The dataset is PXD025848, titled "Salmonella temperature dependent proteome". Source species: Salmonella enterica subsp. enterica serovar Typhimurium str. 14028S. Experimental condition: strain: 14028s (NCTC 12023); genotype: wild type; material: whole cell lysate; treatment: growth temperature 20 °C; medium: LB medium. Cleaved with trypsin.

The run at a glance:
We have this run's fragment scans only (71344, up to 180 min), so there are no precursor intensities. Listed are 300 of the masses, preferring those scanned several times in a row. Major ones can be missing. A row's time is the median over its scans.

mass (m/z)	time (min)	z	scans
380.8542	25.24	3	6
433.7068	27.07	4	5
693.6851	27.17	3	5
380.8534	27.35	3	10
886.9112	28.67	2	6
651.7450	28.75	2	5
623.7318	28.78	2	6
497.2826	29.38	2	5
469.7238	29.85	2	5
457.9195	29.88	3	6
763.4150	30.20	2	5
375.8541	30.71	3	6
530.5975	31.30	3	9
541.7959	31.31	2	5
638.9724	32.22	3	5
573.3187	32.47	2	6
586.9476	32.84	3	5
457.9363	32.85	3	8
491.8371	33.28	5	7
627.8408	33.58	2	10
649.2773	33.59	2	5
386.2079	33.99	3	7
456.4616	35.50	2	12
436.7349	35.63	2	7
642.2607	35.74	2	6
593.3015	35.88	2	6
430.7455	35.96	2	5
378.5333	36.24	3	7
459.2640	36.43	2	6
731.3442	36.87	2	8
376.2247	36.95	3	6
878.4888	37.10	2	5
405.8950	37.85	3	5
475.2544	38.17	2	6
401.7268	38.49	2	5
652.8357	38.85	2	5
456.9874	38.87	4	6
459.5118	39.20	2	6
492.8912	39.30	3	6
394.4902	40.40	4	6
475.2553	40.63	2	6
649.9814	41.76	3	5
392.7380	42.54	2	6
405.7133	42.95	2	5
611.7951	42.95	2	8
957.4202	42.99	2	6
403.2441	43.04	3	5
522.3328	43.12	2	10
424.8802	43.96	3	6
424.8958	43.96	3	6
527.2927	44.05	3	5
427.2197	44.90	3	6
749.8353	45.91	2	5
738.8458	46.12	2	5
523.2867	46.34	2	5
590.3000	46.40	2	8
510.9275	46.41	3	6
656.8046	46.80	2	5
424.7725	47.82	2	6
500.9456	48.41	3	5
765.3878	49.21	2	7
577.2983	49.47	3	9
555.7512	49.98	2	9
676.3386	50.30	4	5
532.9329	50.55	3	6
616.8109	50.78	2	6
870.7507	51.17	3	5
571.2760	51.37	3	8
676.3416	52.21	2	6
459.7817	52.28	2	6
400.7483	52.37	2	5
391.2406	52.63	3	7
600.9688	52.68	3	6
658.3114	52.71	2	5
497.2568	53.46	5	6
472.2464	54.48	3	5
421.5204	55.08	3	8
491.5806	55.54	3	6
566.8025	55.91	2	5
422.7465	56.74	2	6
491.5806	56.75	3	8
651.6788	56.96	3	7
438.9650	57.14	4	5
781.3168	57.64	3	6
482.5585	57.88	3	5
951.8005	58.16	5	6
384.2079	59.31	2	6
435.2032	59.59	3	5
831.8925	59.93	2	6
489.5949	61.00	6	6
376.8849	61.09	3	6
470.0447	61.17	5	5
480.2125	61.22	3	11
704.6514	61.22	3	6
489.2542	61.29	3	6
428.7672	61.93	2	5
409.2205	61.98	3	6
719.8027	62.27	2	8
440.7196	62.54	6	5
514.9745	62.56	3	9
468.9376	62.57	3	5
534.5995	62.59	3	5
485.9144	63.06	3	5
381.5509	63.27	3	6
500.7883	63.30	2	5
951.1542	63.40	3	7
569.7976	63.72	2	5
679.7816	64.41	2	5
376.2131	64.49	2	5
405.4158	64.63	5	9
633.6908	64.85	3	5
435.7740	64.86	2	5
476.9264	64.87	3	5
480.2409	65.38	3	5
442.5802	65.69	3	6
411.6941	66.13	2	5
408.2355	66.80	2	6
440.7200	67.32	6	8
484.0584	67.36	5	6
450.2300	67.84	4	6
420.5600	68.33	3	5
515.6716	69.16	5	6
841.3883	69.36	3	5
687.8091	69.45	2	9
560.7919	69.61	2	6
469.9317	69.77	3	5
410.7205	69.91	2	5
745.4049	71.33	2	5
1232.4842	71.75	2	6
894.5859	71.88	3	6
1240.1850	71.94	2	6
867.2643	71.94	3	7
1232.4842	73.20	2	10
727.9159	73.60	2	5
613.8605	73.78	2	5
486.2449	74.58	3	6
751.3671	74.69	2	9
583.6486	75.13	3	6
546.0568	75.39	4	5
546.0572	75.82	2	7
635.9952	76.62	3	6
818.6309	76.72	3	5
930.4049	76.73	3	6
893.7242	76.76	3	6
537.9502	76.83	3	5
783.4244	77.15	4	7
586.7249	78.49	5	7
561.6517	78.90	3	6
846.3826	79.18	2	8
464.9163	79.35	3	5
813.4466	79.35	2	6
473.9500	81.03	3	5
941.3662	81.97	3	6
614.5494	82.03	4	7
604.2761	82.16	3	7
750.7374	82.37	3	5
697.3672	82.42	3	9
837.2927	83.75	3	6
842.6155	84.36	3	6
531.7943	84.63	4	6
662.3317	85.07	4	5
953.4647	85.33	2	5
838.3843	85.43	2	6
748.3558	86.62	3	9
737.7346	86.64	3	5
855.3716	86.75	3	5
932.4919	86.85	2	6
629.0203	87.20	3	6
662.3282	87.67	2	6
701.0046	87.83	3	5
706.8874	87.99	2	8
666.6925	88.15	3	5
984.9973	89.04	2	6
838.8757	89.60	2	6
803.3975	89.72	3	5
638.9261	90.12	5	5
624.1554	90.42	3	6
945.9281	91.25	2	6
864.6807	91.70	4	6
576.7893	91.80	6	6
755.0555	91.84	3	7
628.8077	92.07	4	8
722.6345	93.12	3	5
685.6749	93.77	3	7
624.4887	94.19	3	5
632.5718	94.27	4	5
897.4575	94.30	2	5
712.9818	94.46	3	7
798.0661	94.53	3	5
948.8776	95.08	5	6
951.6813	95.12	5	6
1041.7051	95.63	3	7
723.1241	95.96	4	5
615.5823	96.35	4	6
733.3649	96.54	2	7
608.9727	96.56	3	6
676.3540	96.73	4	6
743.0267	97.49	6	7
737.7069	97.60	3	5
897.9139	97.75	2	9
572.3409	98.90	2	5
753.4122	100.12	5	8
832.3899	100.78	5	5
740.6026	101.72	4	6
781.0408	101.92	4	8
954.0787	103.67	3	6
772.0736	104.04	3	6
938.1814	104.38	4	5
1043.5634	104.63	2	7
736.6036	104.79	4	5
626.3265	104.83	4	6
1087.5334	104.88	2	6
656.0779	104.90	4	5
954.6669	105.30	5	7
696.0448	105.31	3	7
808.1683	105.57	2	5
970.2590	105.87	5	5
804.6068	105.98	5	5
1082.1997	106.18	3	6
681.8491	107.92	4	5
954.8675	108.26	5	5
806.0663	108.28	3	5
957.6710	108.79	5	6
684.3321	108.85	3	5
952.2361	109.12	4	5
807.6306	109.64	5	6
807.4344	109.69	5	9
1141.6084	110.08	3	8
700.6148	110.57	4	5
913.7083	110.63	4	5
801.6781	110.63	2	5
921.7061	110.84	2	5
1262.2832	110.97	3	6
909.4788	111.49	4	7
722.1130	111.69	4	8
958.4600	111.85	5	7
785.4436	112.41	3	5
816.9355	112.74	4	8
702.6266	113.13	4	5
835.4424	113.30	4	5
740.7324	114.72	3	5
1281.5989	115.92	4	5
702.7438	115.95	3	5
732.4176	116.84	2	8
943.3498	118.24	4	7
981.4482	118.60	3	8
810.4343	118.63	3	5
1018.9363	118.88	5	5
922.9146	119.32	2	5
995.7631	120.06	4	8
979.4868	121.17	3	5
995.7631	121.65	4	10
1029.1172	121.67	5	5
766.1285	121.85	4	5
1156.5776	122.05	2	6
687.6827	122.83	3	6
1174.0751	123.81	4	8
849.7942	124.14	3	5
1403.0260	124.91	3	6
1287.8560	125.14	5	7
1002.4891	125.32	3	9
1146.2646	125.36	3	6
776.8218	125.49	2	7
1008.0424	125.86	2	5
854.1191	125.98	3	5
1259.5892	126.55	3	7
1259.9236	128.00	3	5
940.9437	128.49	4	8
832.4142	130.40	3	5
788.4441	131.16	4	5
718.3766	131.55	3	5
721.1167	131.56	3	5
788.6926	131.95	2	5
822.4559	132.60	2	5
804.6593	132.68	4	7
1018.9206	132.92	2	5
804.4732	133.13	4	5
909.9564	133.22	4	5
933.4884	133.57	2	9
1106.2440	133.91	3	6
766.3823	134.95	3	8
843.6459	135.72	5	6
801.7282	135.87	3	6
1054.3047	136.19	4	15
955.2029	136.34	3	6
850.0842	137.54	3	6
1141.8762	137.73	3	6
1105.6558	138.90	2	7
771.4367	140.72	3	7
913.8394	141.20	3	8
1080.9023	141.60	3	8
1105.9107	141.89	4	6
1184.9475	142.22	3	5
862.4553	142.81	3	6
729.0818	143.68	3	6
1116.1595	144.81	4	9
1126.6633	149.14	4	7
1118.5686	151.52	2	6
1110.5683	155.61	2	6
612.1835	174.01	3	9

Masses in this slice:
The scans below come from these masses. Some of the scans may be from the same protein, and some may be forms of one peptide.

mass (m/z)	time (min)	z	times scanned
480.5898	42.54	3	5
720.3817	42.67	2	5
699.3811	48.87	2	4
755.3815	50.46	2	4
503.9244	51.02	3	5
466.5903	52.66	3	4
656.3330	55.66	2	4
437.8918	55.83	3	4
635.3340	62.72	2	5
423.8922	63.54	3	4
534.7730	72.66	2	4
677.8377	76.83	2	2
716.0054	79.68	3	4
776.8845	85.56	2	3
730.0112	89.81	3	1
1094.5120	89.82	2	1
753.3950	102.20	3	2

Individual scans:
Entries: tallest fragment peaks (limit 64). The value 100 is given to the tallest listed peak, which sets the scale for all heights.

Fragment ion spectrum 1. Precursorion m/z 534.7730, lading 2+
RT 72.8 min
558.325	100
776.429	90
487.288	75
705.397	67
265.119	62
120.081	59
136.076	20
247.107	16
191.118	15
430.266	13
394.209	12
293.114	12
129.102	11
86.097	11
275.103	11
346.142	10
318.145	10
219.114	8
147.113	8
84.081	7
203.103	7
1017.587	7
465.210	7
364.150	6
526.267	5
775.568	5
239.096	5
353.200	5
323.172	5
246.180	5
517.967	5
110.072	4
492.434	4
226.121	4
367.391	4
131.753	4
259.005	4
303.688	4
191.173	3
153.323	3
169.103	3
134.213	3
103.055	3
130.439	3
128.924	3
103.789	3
Labelled peaks: 558.325: y6, 776.429: y8, 487.288: y5, 705.397: y7, 265.119: a2, 120.081: immonium F, 136.076: immonium Y, 191.118: internal-AF-CO, 430.266: y4, 293.114: b2, 129.102: y1-H2O, 275.103: b2-H2O, 346.142: b3-H2O, 219.114: internal-AF, 147.113: y1, 84.081: immonium K-NH3, 364.150: b3, 353.200: y7++, 246.180: y2
Matches:
1. EYAFAGPSVK [0.99]
Protein: Lysine/arginine/ornithine-binding periplasmic protein (argT, P02911)

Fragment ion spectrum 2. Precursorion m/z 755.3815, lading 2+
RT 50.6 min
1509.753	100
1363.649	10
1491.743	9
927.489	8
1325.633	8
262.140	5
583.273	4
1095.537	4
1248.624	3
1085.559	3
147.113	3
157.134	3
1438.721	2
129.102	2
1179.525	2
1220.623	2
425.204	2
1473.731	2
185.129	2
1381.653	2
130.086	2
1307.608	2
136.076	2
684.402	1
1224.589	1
Labelled peaks: 1509.753: p, 1363.649: b12, 927.489: b8, 1325.633: y11, 262.140: y2, 583.273: y5, 1095.537: y9, 1248.624: b11, 1085.559: b10, 147.113: y1, 157.134: a2, 1438.721: y12, 129.102: y1-H2O, 1220.623: a11, 425.204: y3, 185.129: b2, 130.086: y1-NH3, 136.076: immonium Y, 684.402: b6, 1224.589: y10
Matches:
1. ALTELRQDGTYDK [0.99]
Protein: Lysine/arginine/ornithine-binding periplasmic protein (argT, P02911)

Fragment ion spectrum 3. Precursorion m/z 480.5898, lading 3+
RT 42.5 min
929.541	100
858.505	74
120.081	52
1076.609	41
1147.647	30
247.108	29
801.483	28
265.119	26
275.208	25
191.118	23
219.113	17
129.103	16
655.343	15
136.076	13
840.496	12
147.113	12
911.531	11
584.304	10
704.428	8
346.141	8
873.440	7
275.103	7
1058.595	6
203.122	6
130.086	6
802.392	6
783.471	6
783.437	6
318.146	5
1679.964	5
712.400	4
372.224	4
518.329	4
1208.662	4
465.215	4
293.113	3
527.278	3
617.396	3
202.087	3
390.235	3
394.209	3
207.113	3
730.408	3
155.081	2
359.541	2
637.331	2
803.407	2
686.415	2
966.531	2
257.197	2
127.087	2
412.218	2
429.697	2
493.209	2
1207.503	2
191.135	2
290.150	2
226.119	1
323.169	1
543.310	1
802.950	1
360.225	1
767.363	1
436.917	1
Compared with scan 1, the neutral mass is about 371.22 Da heavier. Shared peaks include that scan's b2 and y1. Moved by the same mass: scan 1's y2 to 617.396 (y5 here), y4 to 801.483 (y7 here), y5 to 858.505 (y8 here), y6 to 929.541 (y9 here), y7 to 1076.609 (y10 here).
Labelled peaks: 929.541: y9, 858.505: y8, 120.081: immonium F, 1076.609: y10, 1147.647: y11, 801.483: y7, 265.119: a2, 275.208: y2, 191.118: internal-AF-CO, 219.113: internal-AF, 129.103: y1-H2O, 136.076: immonium Y, 840.496: y8-H2O, 147.113: y1, 911.531: y9-H2O, 704.428: y6, 346.141: b3-H2O, 275.103: b2-H2O, 1058.595: y10-H2O, 130.086: y1-NH3, 783.471: y7-H2O, 372.224: y3-H2O, 518.329: y4, 293.113: b2, 527.278: internal-PSVKD, 617.396: y5, 390.235: y3, 155.081: internal-GP, 359.541: y10+++, 686.415: y6-H2O, 257.197: y2-H2O, 127.087: internal-GP-CO, 493.209: b4-H2O, 290.150: internal-AFA, 226.119: internal-AGP
Matches:
1. EYAFAGPSVKDKK [0.99]
Protein: Lysine/arginine/ornithine-binding periplasmic protein (argT, P02911)

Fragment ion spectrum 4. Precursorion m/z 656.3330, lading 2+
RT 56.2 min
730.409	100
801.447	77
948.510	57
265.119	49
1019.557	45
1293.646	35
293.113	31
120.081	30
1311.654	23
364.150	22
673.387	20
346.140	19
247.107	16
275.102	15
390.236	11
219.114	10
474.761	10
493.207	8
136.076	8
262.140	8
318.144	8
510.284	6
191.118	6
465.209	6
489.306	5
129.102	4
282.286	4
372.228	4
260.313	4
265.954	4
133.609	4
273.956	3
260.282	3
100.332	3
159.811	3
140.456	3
Compared with scan 3, this peptide measures about 128.10 Da lighter. Recurring here: that scan's b2. Shifted by that mass: scan 3's y3 to 262.140 (y2 here), y4 to 390.236 (y3 here), y5 to 489.306 (y4 here), y7 to 673.387 (y6 here), y8 to 730.409 (y7 here).
Labelled peaks: 730.409: y7, 801.447: y8, 948.510: y9, 265.119: a2, 1019.557: y10, 293.113: b2, 120.081: immonium F, 1311.654: p, 364.150: b3, 673.387: y6, 346.140: b3-H2O, 275.102: b2-H2O, 390.236: y3, 219.114: internal-AF, 474.761: y9++, 493.207: b4-H2O, 136.076: immonium Y, 262.140: y2, 510.284: y10++, 191.118: internal-AF-CO, 489.306: y4, 129.102: y1-H2O, 372.228: y3-H2O
Matches:
1. EYAFAGPSVKDK [0.99]
Protein: Lysine/arginine/ornithine-binding periplasmic protein (argT, P02911)

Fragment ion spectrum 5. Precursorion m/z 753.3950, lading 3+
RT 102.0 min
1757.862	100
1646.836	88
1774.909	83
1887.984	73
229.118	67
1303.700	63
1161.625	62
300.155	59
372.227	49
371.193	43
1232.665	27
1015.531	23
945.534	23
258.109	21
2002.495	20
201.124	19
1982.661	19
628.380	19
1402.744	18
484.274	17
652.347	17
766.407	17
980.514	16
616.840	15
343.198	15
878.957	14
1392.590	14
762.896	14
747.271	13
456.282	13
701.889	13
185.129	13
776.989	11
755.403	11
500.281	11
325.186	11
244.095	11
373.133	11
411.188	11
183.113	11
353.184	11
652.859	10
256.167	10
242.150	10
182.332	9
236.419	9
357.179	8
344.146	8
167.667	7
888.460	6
Labelled peaks: 1757.862: y17-NH3, 1646.836: y16, 1774.909: y17, 1887.984: y18, 229.118: b2, 1303.700: y13, 1161.625: y11, 300.155: b3, 372.227: y4, 371.193: b4, 1232.665: y12, 1015.531: y20++, 258.109: internal-DAA, 201.124: a2, 628.380: y6, 484.274: b5, 652.347: y13++, 766.407: y15++, 616.840: y12++, 343.198: a4, 878.957: y17-H2O++, 456.282: a5, 701.889: y14++, 185.129: internal-AL, 500.281: y5, 244.095: internal-QD, 373.133: internal-QDE, 353.184: b4-H2O, 256.167: internal-AAL, 242.150: internal-LQ, 357.179: internal-LQD, 344.146: internal-DEV
Matches:
1. LDAALQDEVAASEGFLKQPAGK [0.99]
Protein: Lysine/arginine/ornithine-binding periplasmic protein (argT, P02911)

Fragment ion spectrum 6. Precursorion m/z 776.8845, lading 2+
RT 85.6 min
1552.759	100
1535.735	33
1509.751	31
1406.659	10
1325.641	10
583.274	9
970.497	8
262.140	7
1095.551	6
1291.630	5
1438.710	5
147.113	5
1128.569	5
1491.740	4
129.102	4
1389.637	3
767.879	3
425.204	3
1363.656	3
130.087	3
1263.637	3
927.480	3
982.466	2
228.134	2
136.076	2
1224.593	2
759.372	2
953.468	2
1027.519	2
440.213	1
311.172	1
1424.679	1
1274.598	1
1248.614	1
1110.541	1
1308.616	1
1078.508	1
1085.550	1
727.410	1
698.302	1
Compared with scan 2, the neutral mass is about 43.01 Da heavier. Shared peaks include scan 2's y1, y2, y3, y5, y9, y10, y11 and y12. Shifted by that mass: scan 2's b2 to 228.134, b6 to 727.410, b8 to 970.497, b10 to 1128.569, b11 to 1291.630.
Labelled peaks: 1552.759: p, 1406.659: b12, 1325.641: y11, 583.274: y5, 970.497: b8, 262.140: y2, 1095.551: y9, 1291.630: b11, 1438.710: y12, 147.113: y1, 1128.569: b10, 129.102: y1-H2O, 1389.637: b12-NH3, 767.879: p-H2O++, 425.204: y3, 130.087: y1-NH3, 1263.637: a11, 982.466: y8, 228.134: b2, 136.076: immonium Y, 1224.593: y10, 953.468: b8-NH3, 1027.519: b9, 440.213: b4-H2O, 311.172: b3-H2O, 1274.598: b11-NH3, 1308.616: y11-NH3, 1078.508: y9-NH3, 727.410: b6, 698.302: y6
Matches:
1. (+43.01)-ALTELRQDGTYDK [0.85]
Protein: Lysine/arginine/ornithine-binding periplasmic protein (argT, P02911)

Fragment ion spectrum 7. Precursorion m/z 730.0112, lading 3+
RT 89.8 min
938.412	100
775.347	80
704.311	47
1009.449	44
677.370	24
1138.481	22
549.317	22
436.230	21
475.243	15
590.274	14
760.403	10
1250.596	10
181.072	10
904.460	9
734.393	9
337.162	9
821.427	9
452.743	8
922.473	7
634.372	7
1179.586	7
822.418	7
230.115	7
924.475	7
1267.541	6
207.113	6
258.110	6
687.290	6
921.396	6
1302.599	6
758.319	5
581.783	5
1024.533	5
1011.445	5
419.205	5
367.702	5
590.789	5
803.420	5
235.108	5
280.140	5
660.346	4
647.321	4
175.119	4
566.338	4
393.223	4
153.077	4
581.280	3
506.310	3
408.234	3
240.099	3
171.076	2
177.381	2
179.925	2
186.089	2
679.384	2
Labelled peaks: 938.412: y7, 775.347: y6, 704.311: y5, 1009.449: y8, 677.370: b6, 1138.481: y9, 549.317: b5, 436.230: b4, 475.243: y3, 590.274: y4, 181.072: b1, 904.460: b9-H2O, 734.393: b7, 337.162: b3, 821.427: b8, 922.473: b9, 1179.586: b11, 230.115: internal-TQ, 207.113: internal-AY-CO, 258.110: internal-QE, 687.290: y5-NH3, 758.319: y6-NH3, 581.783: b11-NH3++, 367.702: b7++, 803.420: b8-H2O, 235.108: internal-AY, 280.140: b2, 660.346: b6-NH3, 175.119: y1, 153.077: a1, 581.280: b11-H2O++, 408.234: a4, 240.099: internal-QE-H2O, 186.089: internal-QG
Matches:
1. (+43.01)-HVGVLQGSTQEAYANDNWR [0.85]
Protein: Lysine/arginine/ornithine-binding periplasmic protein (argT, P02911)

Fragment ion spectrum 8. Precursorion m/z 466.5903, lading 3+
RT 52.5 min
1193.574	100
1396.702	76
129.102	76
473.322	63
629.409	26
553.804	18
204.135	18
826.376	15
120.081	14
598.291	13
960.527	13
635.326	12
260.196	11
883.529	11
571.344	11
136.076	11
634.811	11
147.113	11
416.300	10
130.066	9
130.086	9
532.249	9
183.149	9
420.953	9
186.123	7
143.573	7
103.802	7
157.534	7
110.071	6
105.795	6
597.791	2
Labelled peaks: 129.102: y1-H2O, 473.322: y4, 629.409: y6, 553.804: y11++, 826.376: b8, 120.081: immonium F, 136.076: immonium Y, 147.113: y1, 416.300: y3, 130.086: y1-NH3
Matches:
1. KYFGDGTGVGLRK [0.99]
Protein: Lysine/arginine/ornithine-binding periplasmic protein (argT, P02911)

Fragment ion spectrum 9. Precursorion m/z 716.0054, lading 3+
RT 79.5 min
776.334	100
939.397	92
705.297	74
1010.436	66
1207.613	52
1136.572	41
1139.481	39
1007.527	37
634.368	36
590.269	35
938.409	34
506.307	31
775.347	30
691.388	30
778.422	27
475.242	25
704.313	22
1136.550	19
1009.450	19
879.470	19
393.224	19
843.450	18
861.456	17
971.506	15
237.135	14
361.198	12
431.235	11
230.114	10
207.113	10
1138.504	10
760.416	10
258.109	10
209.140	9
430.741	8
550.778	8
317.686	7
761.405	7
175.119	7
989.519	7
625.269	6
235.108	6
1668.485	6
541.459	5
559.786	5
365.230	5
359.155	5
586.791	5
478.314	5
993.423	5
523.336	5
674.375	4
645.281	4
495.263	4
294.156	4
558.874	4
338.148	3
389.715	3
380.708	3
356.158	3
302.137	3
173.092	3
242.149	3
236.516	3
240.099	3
Against scan 7, this peptide measures about 42.02 Da lighter. Recurring here: scan 7's y1, y3 and y4.
Labelled peaks: 776.334: y6, 939.397: y7, 705.297: y5, 1010.436: y8, 1207.613: b12, 1136.572: b11, 1139.481: y9, 1007.527: b10, 634.368: b6, 590.269: y4, 506.307: b5, 691.388: b7, 778.422: b8, 475.242: y3, 879.470: b9, 393.224: b4, 861.456: b9-H2O, 237.135: b2, 361.198: y2, 431.235: b9-H2O++, 230.114: internal-TQ, 207.113: internal-AY-CO, 760.416: b8-H2O, 258.109: internal-QE, 209.140: a2, 317.686: b6++, 175.119: y1, 989.519: b10-H2O, 625.269: y10-H2O++, 235.108: internal-AY, 559.786: b11-H2O++, 365.230: a4, 359.155: internal-TQE, 478.314: a5, 495.263: b10-H2O++, 294.156: b3, 389.715: b8++, 380.708: b8-H2O++, 242.149: internal-LQ, 240.099: internal-QE-H2O
Matches:
1. HVGVLQGSTQEAYAN(+0.98)DNWR [0.98]
Protein: Lysine/arginine/ornithine-binding periplasmic protein (argT, P02911)

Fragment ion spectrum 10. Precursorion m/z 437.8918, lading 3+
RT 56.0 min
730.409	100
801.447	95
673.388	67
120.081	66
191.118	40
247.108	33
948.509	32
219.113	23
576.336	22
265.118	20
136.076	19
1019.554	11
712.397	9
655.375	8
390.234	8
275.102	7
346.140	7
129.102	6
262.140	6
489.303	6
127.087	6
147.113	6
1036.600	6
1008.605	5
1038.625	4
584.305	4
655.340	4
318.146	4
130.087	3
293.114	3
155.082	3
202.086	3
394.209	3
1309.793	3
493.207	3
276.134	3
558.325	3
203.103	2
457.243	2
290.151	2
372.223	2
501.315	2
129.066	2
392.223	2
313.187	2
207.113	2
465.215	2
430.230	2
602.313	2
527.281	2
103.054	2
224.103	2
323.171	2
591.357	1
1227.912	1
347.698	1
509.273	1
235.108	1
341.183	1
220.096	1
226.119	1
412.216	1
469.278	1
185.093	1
The same neutral mass as scan 4, at another charge and at about the same time. Shared peaks include that scan's y2, y3, y4, y6, y7, y8, y9 and y10.
Labelled peaks: 730.409: y7, 801.447: y8, 673.388: y6, 120.081: immonium F, 191.118: internal-AF-CO, 948.509: y9, 219.113: internal-AF, 576.336: y5, 265.118: a2, 136.076: immonium Y, 1019.554: y10, 712.397: y7-H2O, 655.375: y6-H2O, 390.234: y3, 275.102: b2-H2O, 346.140: b3-H2O, 129.102: y1-H2O, 262.140: y2, 489.303: y4, 127.087: internal-GP-CO, 147.113: y1, 130.087: y1-NH3, 293.114: b2, 155.082: internal-GP, 493.207: b4-H2O, 276.134: internal-FAG, 558.325: y5-H2O, 290.151: internal-AFA, 372.223: y3-H2O, 129.066: internal-AG, 392.223: y8-H2O++, 207.113: internal-YA-CO, 430.230: internal-SVKD, 527.281: internal-PSVKD, 235.108: internal-YA, 341.183: internal-GPSV, 226.119: internal-AGP, 185.093: internal-PS
Matches:
1. EYAFAGPSVKDK [0.99]
Protein: Lysine/arginine/ornithine-binding periplasmic protein (argT, P02911)

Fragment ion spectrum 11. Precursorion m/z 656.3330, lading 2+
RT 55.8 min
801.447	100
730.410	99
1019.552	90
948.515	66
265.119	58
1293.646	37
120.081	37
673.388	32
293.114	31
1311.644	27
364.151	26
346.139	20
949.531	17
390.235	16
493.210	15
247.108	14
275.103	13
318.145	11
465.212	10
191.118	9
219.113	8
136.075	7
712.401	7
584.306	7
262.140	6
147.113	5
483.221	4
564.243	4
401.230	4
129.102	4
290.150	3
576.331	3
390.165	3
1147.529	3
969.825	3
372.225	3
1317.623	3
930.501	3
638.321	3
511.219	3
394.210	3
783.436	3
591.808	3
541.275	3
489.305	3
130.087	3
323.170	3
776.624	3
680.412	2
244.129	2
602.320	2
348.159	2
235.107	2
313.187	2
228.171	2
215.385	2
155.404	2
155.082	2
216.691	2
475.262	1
The same precursor as scan 4 and at about the same time. Recurring here: that scan's y2, y3, y4, y6, y7, y8, y9 and y10.
Labelled peaks: 801.447: y8, 730.410: y7, 1019.552: y10, 948.515: y9, 265.119: a2, 120.081: immonium F, 673.388: y6, 293.114: b2, 364.151: b3, 346.139: b3-H2O, 390.235: y3, 493.210: b4-H2O, 275.103: b2-H2O, 191.118: internal-AF-CO, 219.113: internal-AF, 136.075: immonium Y, 712.401: y7-H2O, 262.140: y2, 147.113: y1, 483.221: a4, 564.243: b5-H2O, 401.230: y8++, 129.102: y1-H2O, 290.150: internal-AFA, 576.331: y5, 372.225: y3-H2O, 930.501: y9-H2O, 511.219: b4, 783.436: y8-H2O, 591.808: y11++, 489.305: y4, 130.087: y1-NH3, 244.129: y2-H2O, 235.107: internal-YA, 228.171: internal-VK, 155.082: internal-GP
Matches:
1. EYAFAGPSVKDK [0.99]
Protein: Lysine/arginine/ornithine-binding periplasmic protein (argT, P02911)

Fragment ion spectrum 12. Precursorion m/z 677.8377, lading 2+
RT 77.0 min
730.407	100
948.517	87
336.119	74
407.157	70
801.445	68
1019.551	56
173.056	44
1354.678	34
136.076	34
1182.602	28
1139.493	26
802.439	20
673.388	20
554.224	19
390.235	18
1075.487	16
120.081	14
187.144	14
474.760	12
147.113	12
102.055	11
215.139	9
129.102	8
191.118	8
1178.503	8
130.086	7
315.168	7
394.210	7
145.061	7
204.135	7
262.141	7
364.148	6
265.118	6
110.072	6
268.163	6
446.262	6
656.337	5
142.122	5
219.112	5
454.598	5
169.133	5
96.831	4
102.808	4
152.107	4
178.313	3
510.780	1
Compared with scan 10, the neutral mass is about 43.01 Da heavier. Shared peaks include scan 10's y1, y2, y3, y6, y7, y8, y9 and y10. Moved by the same mass: that scan's b2 to 336.119.
Labelled peaks: 730.407: y7, 948.517: y9, 336.119: b2, 407.157: b3, 801.445: y8, 1019.551: y10, 173.056: b1, 136.076: immonium Y, 673.388: y6, 554.224: b4, 390.235: y3, 120.081: immonium F, 474.760: y9++, 147.113: y1, 102.055: immonium E, 129.102: y1-H2O, 191.118: internal-AF-CO, 130.086: y1-NH3, 145.061: a1, 262.141: y2, 219.112: internal-AF
Matches:
1. (+43.01)-EYAFAGPSVKDK [0.90]
Protein: Lysine/arginine/ornithine-binding periplasmic protein (argT, P02911)

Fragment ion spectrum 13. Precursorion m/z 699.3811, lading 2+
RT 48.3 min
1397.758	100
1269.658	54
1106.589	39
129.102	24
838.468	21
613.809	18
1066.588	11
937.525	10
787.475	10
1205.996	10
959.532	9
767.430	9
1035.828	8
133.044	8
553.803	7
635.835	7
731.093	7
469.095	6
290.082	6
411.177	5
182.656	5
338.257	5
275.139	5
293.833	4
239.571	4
Labelled peaks: 1397.758: p, 1269.658: y12, 1106.589: y11, 129.102: y1-H2O, 787.475: y8, 959.532: y10, 553.803: y11++, 275.139: b2-NH3
Matches:
1. KYFGDGTGVGLRK [0.90]
Protein: Lysine/arginine/ornithine-binding periplasmic protein (argT, P02911)

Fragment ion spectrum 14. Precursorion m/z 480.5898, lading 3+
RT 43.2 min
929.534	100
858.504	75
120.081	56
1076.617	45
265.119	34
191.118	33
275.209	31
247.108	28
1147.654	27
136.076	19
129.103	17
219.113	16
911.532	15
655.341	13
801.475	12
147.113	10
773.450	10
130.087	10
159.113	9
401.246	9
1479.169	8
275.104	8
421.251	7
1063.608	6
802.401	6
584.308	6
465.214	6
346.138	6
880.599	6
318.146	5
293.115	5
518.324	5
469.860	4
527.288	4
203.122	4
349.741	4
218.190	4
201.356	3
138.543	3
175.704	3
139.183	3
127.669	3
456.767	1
The same precursor as scan 3. Recurring here: scan 3's y1, y2, y4, y7, y8, y9, y10 and y11.
Labelled peaks: 929.534: y9, 858.504: y8, 120.081: immonium F, 1076.617: y10, 265.119: a2, 191.118: internal-AF-CO, 275.209: y2, 1147.654: y11, 136.076: immonium Y, 129.103: y1-H2O, 219.113: internal-AF, 911.532: y9-H2O, 801.475: y7, 147.113: y1, 130.087: y1-NH3, 401.246: y7++, 275.104: b2-H2O, 421.251: y8-NH3++, 346.138: b3-H2O, 293.115: b2, 518.324: y4, 456.767: y9-NH3++
Matches:
1. EYAFAGPSVKDKK [0.99]
Protein: Lysine/arginine/ornithine-binding periplasmic protein (argT, P02911)

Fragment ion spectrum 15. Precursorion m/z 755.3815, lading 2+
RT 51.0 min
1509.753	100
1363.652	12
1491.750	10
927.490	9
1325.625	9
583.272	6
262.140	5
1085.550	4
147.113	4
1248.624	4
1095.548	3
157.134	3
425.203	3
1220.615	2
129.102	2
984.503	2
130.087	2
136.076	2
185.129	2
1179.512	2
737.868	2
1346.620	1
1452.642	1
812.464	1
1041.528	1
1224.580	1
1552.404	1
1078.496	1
The same precursor as scan 2 and at about the same time. Recurring here: that scan's b12, y1, y2, y3, y5, y9, y10 and y11.
Labelled peaks: 1509.753: p, 1363.652: b12, 927.490: b8, 1325.625: y11, 583.272: y5, 262.140: y2, 1085.550: b10, 147.113: y1, 1248.624: b11, 1095.548: y9, 157.134: a2, 425.203: y3, 129.102: y1-H2O, 984.503: b9, 130.087: y1-NH3, 136.076: immonium Y, 185.129: b2, 1346.620: b12-NH3, 812.464: b7, 1224.580: y10
Matches:
1. ALTELRQDGTYDK [0.99]
Protein: Lysine/arginine/ornithine-binding periplasmic protein (argT, P02911)

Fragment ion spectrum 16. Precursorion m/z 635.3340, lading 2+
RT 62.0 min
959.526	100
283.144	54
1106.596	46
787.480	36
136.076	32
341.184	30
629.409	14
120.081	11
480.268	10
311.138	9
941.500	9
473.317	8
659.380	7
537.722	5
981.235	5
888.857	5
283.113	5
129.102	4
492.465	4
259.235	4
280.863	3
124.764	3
Against scan 13, this peptide measures about 128.09 Da lighter. Shared peaks include that scan's y8, y10 and y11.
Labelled peaks: 959.526: y10, 283.144: a2, 1106.596: y11, 787.480: y8, 136.076: immonium Y, 629.409: y6, 120.081: immonium F, 480.268: y10++, 311.138: b2, 473.317: y4, 129.102: y1-H2O
Matches:
1. YFGDGTGVGLRK [0.90]
Protein: Lysine/arginine/ornithine-binding periplasmic protein (argT, P02911)

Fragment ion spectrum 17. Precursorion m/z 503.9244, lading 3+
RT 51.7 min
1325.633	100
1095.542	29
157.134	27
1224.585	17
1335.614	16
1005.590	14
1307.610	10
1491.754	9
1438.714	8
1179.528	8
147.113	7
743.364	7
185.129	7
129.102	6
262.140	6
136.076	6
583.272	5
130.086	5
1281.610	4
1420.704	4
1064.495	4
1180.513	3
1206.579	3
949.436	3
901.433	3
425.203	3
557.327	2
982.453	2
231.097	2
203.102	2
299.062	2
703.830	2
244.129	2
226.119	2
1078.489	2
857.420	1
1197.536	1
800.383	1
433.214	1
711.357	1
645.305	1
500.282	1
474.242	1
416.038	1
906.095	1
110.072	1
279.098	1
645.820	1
Same neutral mass as scan 2, in a different charge state. Recurring here: scan 2's y1, y2, y3, y5, y9, y10, y11 and y12.
Labelled peaks: 1325.633: y11, 1095.542: y9, 157.134: a2, 1224.585: y10, 1438.714: y12, 147.113: y1, 185.129: b2, 129.102: y1-H2O, 262.140: y2, 136.076: immonium Y, 583.272: y5, 130.086: y1-NH3, 1420.704: y12-H2O, 1206.579: y10-H2O, 425.203: y3, 982.453: y8, 231.097: internal-TE, 203.102: internal-TE-CO, 244.129: y2-H2O, 500.282: internal-TELR, 279.098: internal-YD
Matches:
1. ALTELRQDGTYDK [0.99]
Protein: Lysine/arginine/ornithine-binding periplasmic protein (argT, P02911)

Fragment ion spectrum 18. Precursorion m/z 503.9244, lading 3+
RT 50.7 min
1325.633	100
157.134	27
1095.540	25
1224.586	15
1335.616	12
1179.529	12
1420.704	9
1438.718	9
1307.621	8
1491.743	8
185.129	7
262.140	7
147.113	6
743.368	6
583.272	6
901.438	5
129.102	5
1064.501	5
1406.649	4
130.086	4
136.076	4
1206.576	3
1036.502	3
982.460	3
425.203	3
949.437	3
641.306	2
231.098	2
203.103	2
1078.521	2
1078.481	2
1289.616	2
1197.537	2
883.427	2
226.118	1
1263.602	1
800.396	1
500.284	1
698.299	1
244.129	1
The same precursor as scan 17. The peaks in common include that scan's y2, y3, y5, y8, y9, y10, y11 and y12.
Labelled peaks: 1325.633: y11, 157.134: a2, 1095.540: y9, 1224.586: y10, 1420.704: y12-H2O, 1438.718: y12, 1307.621: y11-H2O, 185.129: b2, 262.140: y2, 147.113: y1, 583.272: y5, 129.102: y1-H2O, 130.086: y1-NH3, 136.076: immonium Y, 1206.576: y10-H2O, 982.460: y8, 425.203: y3, 231.098: internal-TE, 203.103: internal-TE-CO, 1078.521: y9-NH3, 500.284: internal-TELR, 698.299: y6, 244.129: y2-H2O
Matches:
1. ALTELRQDGTYDK [0.99]
Protein: Lysine/arginine/ornithine-binding periplasmic protein (argT, P02911)

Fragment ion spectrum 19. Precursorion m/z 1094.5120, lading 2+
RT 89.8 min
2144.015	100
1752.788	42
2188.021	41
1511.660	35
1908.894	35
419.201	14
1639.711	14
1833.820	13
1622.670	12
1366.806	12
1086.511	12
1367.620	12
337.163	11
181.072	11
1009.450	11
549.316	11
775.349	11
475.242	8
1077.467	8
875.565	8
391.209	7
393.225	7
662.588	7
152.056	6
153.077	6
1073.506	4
Same neutral mass as scan 7, in a different charge state and at about the same time. The peaks in common include that scan's b1, b3, b5, y3, y6 and y8.
Labelled peaks: 1752.788: y15, 2188.021: p, 1511.660: y13, 1908.894: y17, 1639.711: y14, 1622.670: y14-NH3, 337.163: b3, 181.072: b1, 1009.450: y8, 549.316: b5, 775.349: y6, 475.242: y3, 153.077: a1
Matches:
1. (+43.01)-HVGVLQGSTQEAYANDNWR [0.90]
Protein: Lysine/arginine/ornithine-binding periplasmic protein (argT, P02911)

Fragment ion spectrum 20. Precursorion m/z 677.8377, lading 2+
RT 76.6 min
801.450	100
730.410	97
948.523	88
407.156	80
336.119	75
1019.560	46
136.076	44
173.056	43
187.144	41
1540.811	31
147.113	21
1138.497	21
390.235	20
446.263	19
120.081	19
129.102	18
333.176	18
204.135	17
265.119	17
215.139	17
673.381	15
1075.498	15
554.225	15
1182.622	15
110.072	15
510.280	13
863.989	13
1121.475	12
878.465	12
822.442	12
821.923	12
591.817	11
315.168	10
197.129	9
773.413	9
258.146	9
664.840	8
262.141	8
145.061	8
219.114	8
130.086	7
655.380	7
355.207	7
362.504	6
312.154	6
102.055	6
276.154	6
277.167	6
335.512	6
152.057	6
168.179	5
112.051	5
Same precursor as scan 12 and at about the same time. The peaks in common include that scan's y1, y2, y3, y6, y7, y8, y9 and y10.
Labelled peaks: 801.450: y8, 730.410: y7, 948.523: y9, 407.156: b3, 336.119: b2, 1019.560: y10, 136.076: immonium Y, 173.056: b1, 147.113: y1, 390.235: y3, 120.081: immonium F, 129.102: y1-H2O, 673.381: y6, 554.225: b4, 1182.622: y11, 510.280: y10++, 591.817: y11++, 262.141: y2, 145.061: a1, 219.114: internal-AF, 130.086: y1-NH3, 655.380: y6-H2O, 102.055: immonium E
Matches:
1. (+43.01)-EYAFAGPSVKDK [0.90]
Protein: Lysine/arginine/ornithine-binding periplasmic protein (argT, P02911)

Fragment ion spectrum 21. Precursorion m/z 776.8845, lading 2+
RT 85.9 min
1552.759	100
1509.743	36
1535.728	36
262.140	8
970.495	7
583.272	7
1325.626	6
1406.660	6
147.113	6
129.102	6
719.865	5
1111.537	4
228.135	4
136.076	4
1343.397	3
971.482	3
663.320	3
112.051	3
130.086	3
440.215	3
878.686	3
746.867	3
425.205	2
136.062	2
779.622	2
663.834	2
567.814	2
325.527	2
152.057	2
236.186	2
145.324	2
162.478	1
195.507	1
Same precursor as scan 6 and at about the same time. Recurring here: that scan's b2, b8, b12, y1, y2, y3, y5 and y11.
Labelled peaks: 1552.759: p, 262.140: y2, 970.495: b8, 583.272: y5, 1325.626: y11, 1406.660: b12, 147.113: y1, 129.102: y1-H2O, 719.865: y12++, 1111.537: b10-NH3, 228.135: b2, 136.076: immonium Y, 663.320: y11++, 130.086: y1-NH3, 440.215: b4-H2O, 425.205: y3
Matches:
1. (+43.01)-ALTELRQDGTYDK [0.90]
Protein: Lysine/arginine/ornithine-binding periplasmic protein (argT, P02911)

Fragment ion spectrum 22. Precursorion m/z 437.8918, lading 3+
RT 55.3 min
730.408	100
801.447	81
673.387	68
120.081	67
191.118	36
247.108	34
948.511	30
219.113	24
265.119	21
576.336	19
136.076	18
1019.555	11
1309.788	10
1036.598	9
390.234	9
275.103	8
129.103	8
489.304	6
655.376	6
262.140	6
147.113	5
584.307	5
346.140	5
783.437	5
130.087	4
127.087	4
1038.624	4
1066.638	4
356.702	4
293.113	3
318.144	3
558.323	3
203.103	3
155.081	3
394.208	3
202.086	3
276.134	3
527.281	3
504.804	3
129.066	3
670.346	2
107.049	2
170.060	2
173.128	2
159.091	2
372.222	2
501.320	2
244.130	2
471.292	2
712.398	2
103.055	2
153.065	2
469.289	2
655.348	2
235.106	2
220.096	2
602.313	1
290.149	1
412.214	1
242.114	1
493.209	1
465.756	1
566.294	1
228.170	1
Same precursor as scan 10. Recurring here: that scan's y3, y4, y5, y6, y7, y8, y9 and y10.
Labelled peaks: 730.408: y7, 801.447: y8, 673.387: y6, 120.081: immonium F, 191.118: internal-AF-CO, 948.511: y9, 219.113: internal-AF, 265.119: a2, 576.336: y5, 136.076: immonium Y, 1019.555: y10, 390.234: y3, 275.103: b2-H2O, 129.103: y1-H2O, 489.304: y4, 655.376: y6-H2O, 262.140: y2, 147.113: y1, 346.140: b3-H2O, 783.437: y8-H2O, 130.087: y1-NH3, 127.087: internal-GP-CO, 356.702: y7-H2O++, 293.113: b2, 558.323: y5-H2O, 155.081: internal-GP, 276.134: internal-FAG, 527.281: internal-PSVKD, 129.066: internal-AG, 372.222: y3-H2O, 244.130: y2-H2O, 471.292: y4-H2O, 712.398: y7-H2O, 235.106: internal-YA, 290.149: internal-AFA, 242.114: internal-GPS, 493.209: b4-H2O, 465.756: y9-H2O++, 228.170: internal-VK
Matches:
1. EYAFAGPSVKDK [0.99]
Protein: Lysine/arginine/ornithine-binding periplasmic protein (argT, P02911)

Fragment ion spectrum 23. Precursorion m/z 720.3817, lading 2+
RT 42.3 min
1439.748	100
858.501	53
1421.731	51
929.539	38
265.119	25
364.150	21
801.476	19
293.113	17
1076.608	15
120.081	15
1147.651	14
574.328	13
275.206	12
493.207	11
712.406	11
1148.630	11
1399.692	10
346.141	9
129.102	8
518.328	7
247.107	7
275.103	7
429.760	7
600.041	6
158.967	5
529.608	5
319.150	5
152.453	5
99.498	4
The same neutral mass as scan 3, in a different charge state and at about the same time. Recurring here: that scan's b2, y2, y4, y7, y8, y9, y10 and y11.
Labelled peaks: 1439.748: p, 858.501: y8, 929.539: y9, 265.119: a2, 364.150: b3, 801.476: y7, 293.113: b2, 1076.608: y10, 120.081: immonium F, 1147.651: y11, 574.328: y11++, 275.206: y2, 493.207: b4-H2O, 346.141: b3-H2O, 129.102: y1-H2O, 518.328: y4, 275.103: b2-H2O, 429.760: y8++
Matches:
1. EYAFAGPSVKDKK [0.99]
Protein: Lysine/arginine/ornithine-binding periplasmic protein (argT, P02911)

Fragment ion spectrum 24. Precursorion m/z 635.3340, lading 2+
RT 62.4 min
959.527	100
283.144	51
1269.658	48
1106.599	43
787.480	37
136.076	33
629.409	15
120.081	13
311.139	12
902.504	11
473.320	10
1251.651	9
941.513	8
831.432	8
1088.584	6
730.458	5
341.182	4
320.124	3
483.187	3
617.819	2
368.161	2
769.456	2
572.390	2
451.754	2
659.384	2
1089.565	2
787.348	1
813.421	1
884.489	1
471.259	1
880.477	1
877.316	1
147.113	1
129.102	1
Same precursor as scan 16 and at about the same time. Shared peaks include that scan's b2, y4, y6, y8, y10 and y11.
Labelled peaks: 959.527: y10, 283.144: a2, 1269.658: p, 1106.599: y11, 787.480: y8, 136.076: immonium Y, 629.409: y6, 120.081: immonium F, 311.139: b2, 902.504: y9, 473.320: y4, 941.513: y10-H2O, 1088.584: y11-H2O, 730.458: y7, 320.124: internal-FGD, 483.187: b4, 368.161: b3, 572.390: y5, 451.754: y9++, 1089.565: y11-NH3, 884.489: y9-H2O, 471.259: y10-H2O++, 147.113: y1, 129.102: y1-H2O
Matches:
1. YFGDGTGVGLRK [0.99]
Protein: Lysine/arginine/ornithine-binding periplasmic protein (argT, P02911)

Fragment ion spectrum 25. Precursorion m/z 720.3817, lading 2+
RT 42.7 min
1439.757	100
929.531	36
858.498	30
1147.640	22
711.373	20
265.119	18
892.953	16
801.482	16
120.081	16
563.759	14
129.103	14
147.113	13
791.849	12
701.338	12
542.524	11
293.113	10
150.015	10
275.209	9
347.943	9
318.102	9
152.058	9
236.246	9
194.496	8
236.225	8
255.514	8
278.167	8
Same precursor as scan 23 and at about the same time. Shared peaks include that scan's b2, y2, y7, y8, y9 and y11.
Labelled peaks: 1439.757: p, 929.531: y9, 858.498: y8, 1147.640: y11, 711.373: p-H2O++, 265.119: a2, 801.482: y7, 120.081: immonium F, 129.103: y1-H2O, 147.113: y1, 293.113: b2, 275.209: y2
Matches:
1. EYAFAGPSVKDKK [0.99]
Protein: Lysine/arginine/ornithine-binding periplasmic protein (argT, P02911)

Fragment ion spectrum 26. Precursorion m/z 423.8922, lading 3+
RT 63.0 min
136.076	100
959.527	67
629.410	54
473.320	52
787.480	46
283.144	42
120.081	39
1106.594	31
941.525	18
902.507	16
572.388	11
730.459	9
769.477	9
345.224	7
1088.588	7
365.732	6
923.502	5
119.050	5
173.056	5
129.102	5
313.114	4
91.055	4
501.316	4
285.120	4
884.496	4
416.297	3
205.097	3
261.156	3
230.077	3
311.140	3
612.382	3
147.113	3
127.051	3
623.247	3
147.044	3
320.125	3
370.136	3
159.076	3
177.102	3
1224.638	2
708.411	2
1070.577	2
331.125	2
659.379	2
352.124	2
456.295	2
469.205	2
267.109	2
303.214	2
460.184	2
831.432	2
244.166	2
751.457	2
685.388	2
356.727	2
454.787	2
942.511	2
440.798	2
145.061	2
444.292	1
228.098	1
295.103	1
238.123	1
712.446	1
The same neutral mass as scan 16, at another charge. Shared peaks include that scan's b2, y4, y6, y8, y10 and y11.
Labelled peaks: 136.076: immonium Y, 959.527: y10, 629.410: y6, 473.320: y4, 787.480: y8, 283.144: a2, 120.081: immonium F, 1106.594: y11, 941.525: y10-H2O, 902.507: y9, 572.388: y5, 730.459: y7, 1088.588: y11-H2O, 365.732: y7++, 173.056: internal-GD, 129.102: y1-H2O, 884.496: y9-H2O, 416.297: y3, 205.097: internal-FG, 230.077: internal-GDG, 311.140: b2, 612.382: y6-NH3, 147.113: y1, 623.247: b6-H2O, 320.125: internal-FGD, 159.076: internal-GT, 177.102: internal-FG-CO, 331.125: internal-GDGT, 456.295: y4-NH3, 303.214: y2, 356.727: y7-H2O++, 145.061: internal-GD-CO, 712.446: y7-H2O
Matches:
1. YFGDGTGVGLRK [0.99]
Protein: Lysine/arginine/ornithine-binding periplasmic protein (argT, P02911)

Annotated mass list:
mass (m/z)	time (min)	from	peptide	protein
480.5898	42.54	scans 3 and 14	EYAFAGPSVKDKK	argT
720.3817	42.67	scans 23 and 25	EYAFAGPSVKDKK	argT
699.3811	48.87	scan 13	KYFGDGTGVGLRK	argT
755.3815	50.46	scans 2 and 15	ALTELRQDGTYDK	argT
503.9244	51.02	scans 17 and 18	ALTELRQDGTYDK	argT
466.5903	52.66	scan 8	KYFGDGTGVGLRK	argT
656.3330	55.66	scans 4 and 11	EYAFAGPSVKDK	argT
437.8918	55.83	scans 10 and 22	EYAFAGPSVKDK	argT
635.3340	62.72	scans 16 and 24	YFGDGTGVGLRK	argT
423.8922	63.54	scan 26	YFGDGTGVGLRK	argT
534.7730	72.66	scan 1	EYAFAGPSVK	argT
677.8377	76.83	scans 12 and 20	(+43.01)-EYAFAGPSVKDK	argT
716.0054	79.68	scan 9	HVGVLQGSTQEAYAN(+0.98)DNWR	argT
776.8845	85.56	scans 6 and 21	(+43.01)-ALTELRQDGTYDK	argT
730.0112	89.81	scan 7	(+43.01)-HVGVLQGSTQEAYANDNWR	argT
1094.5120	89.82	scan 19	(+43.01)-HVGVLQGSTQEAYANDNWR	argT
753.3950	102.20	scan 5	LDAALQDEVAASEGFLKQPAGK	argT

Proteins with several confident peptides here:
- Scans 1, 2, 3, 4, 5, 6, 7, 8, 9, 10, 11, 12, 13, 14, 15, 16, 17, 18, 19, 20, 21, 22, 23, 24, 25 and 26: 8 peptides of Lysine/arginine/ornithine-binding periplasmic protein (argT, P02911). These scans cover residues 135-153, 177-223 and 235-247 of its 260 residues.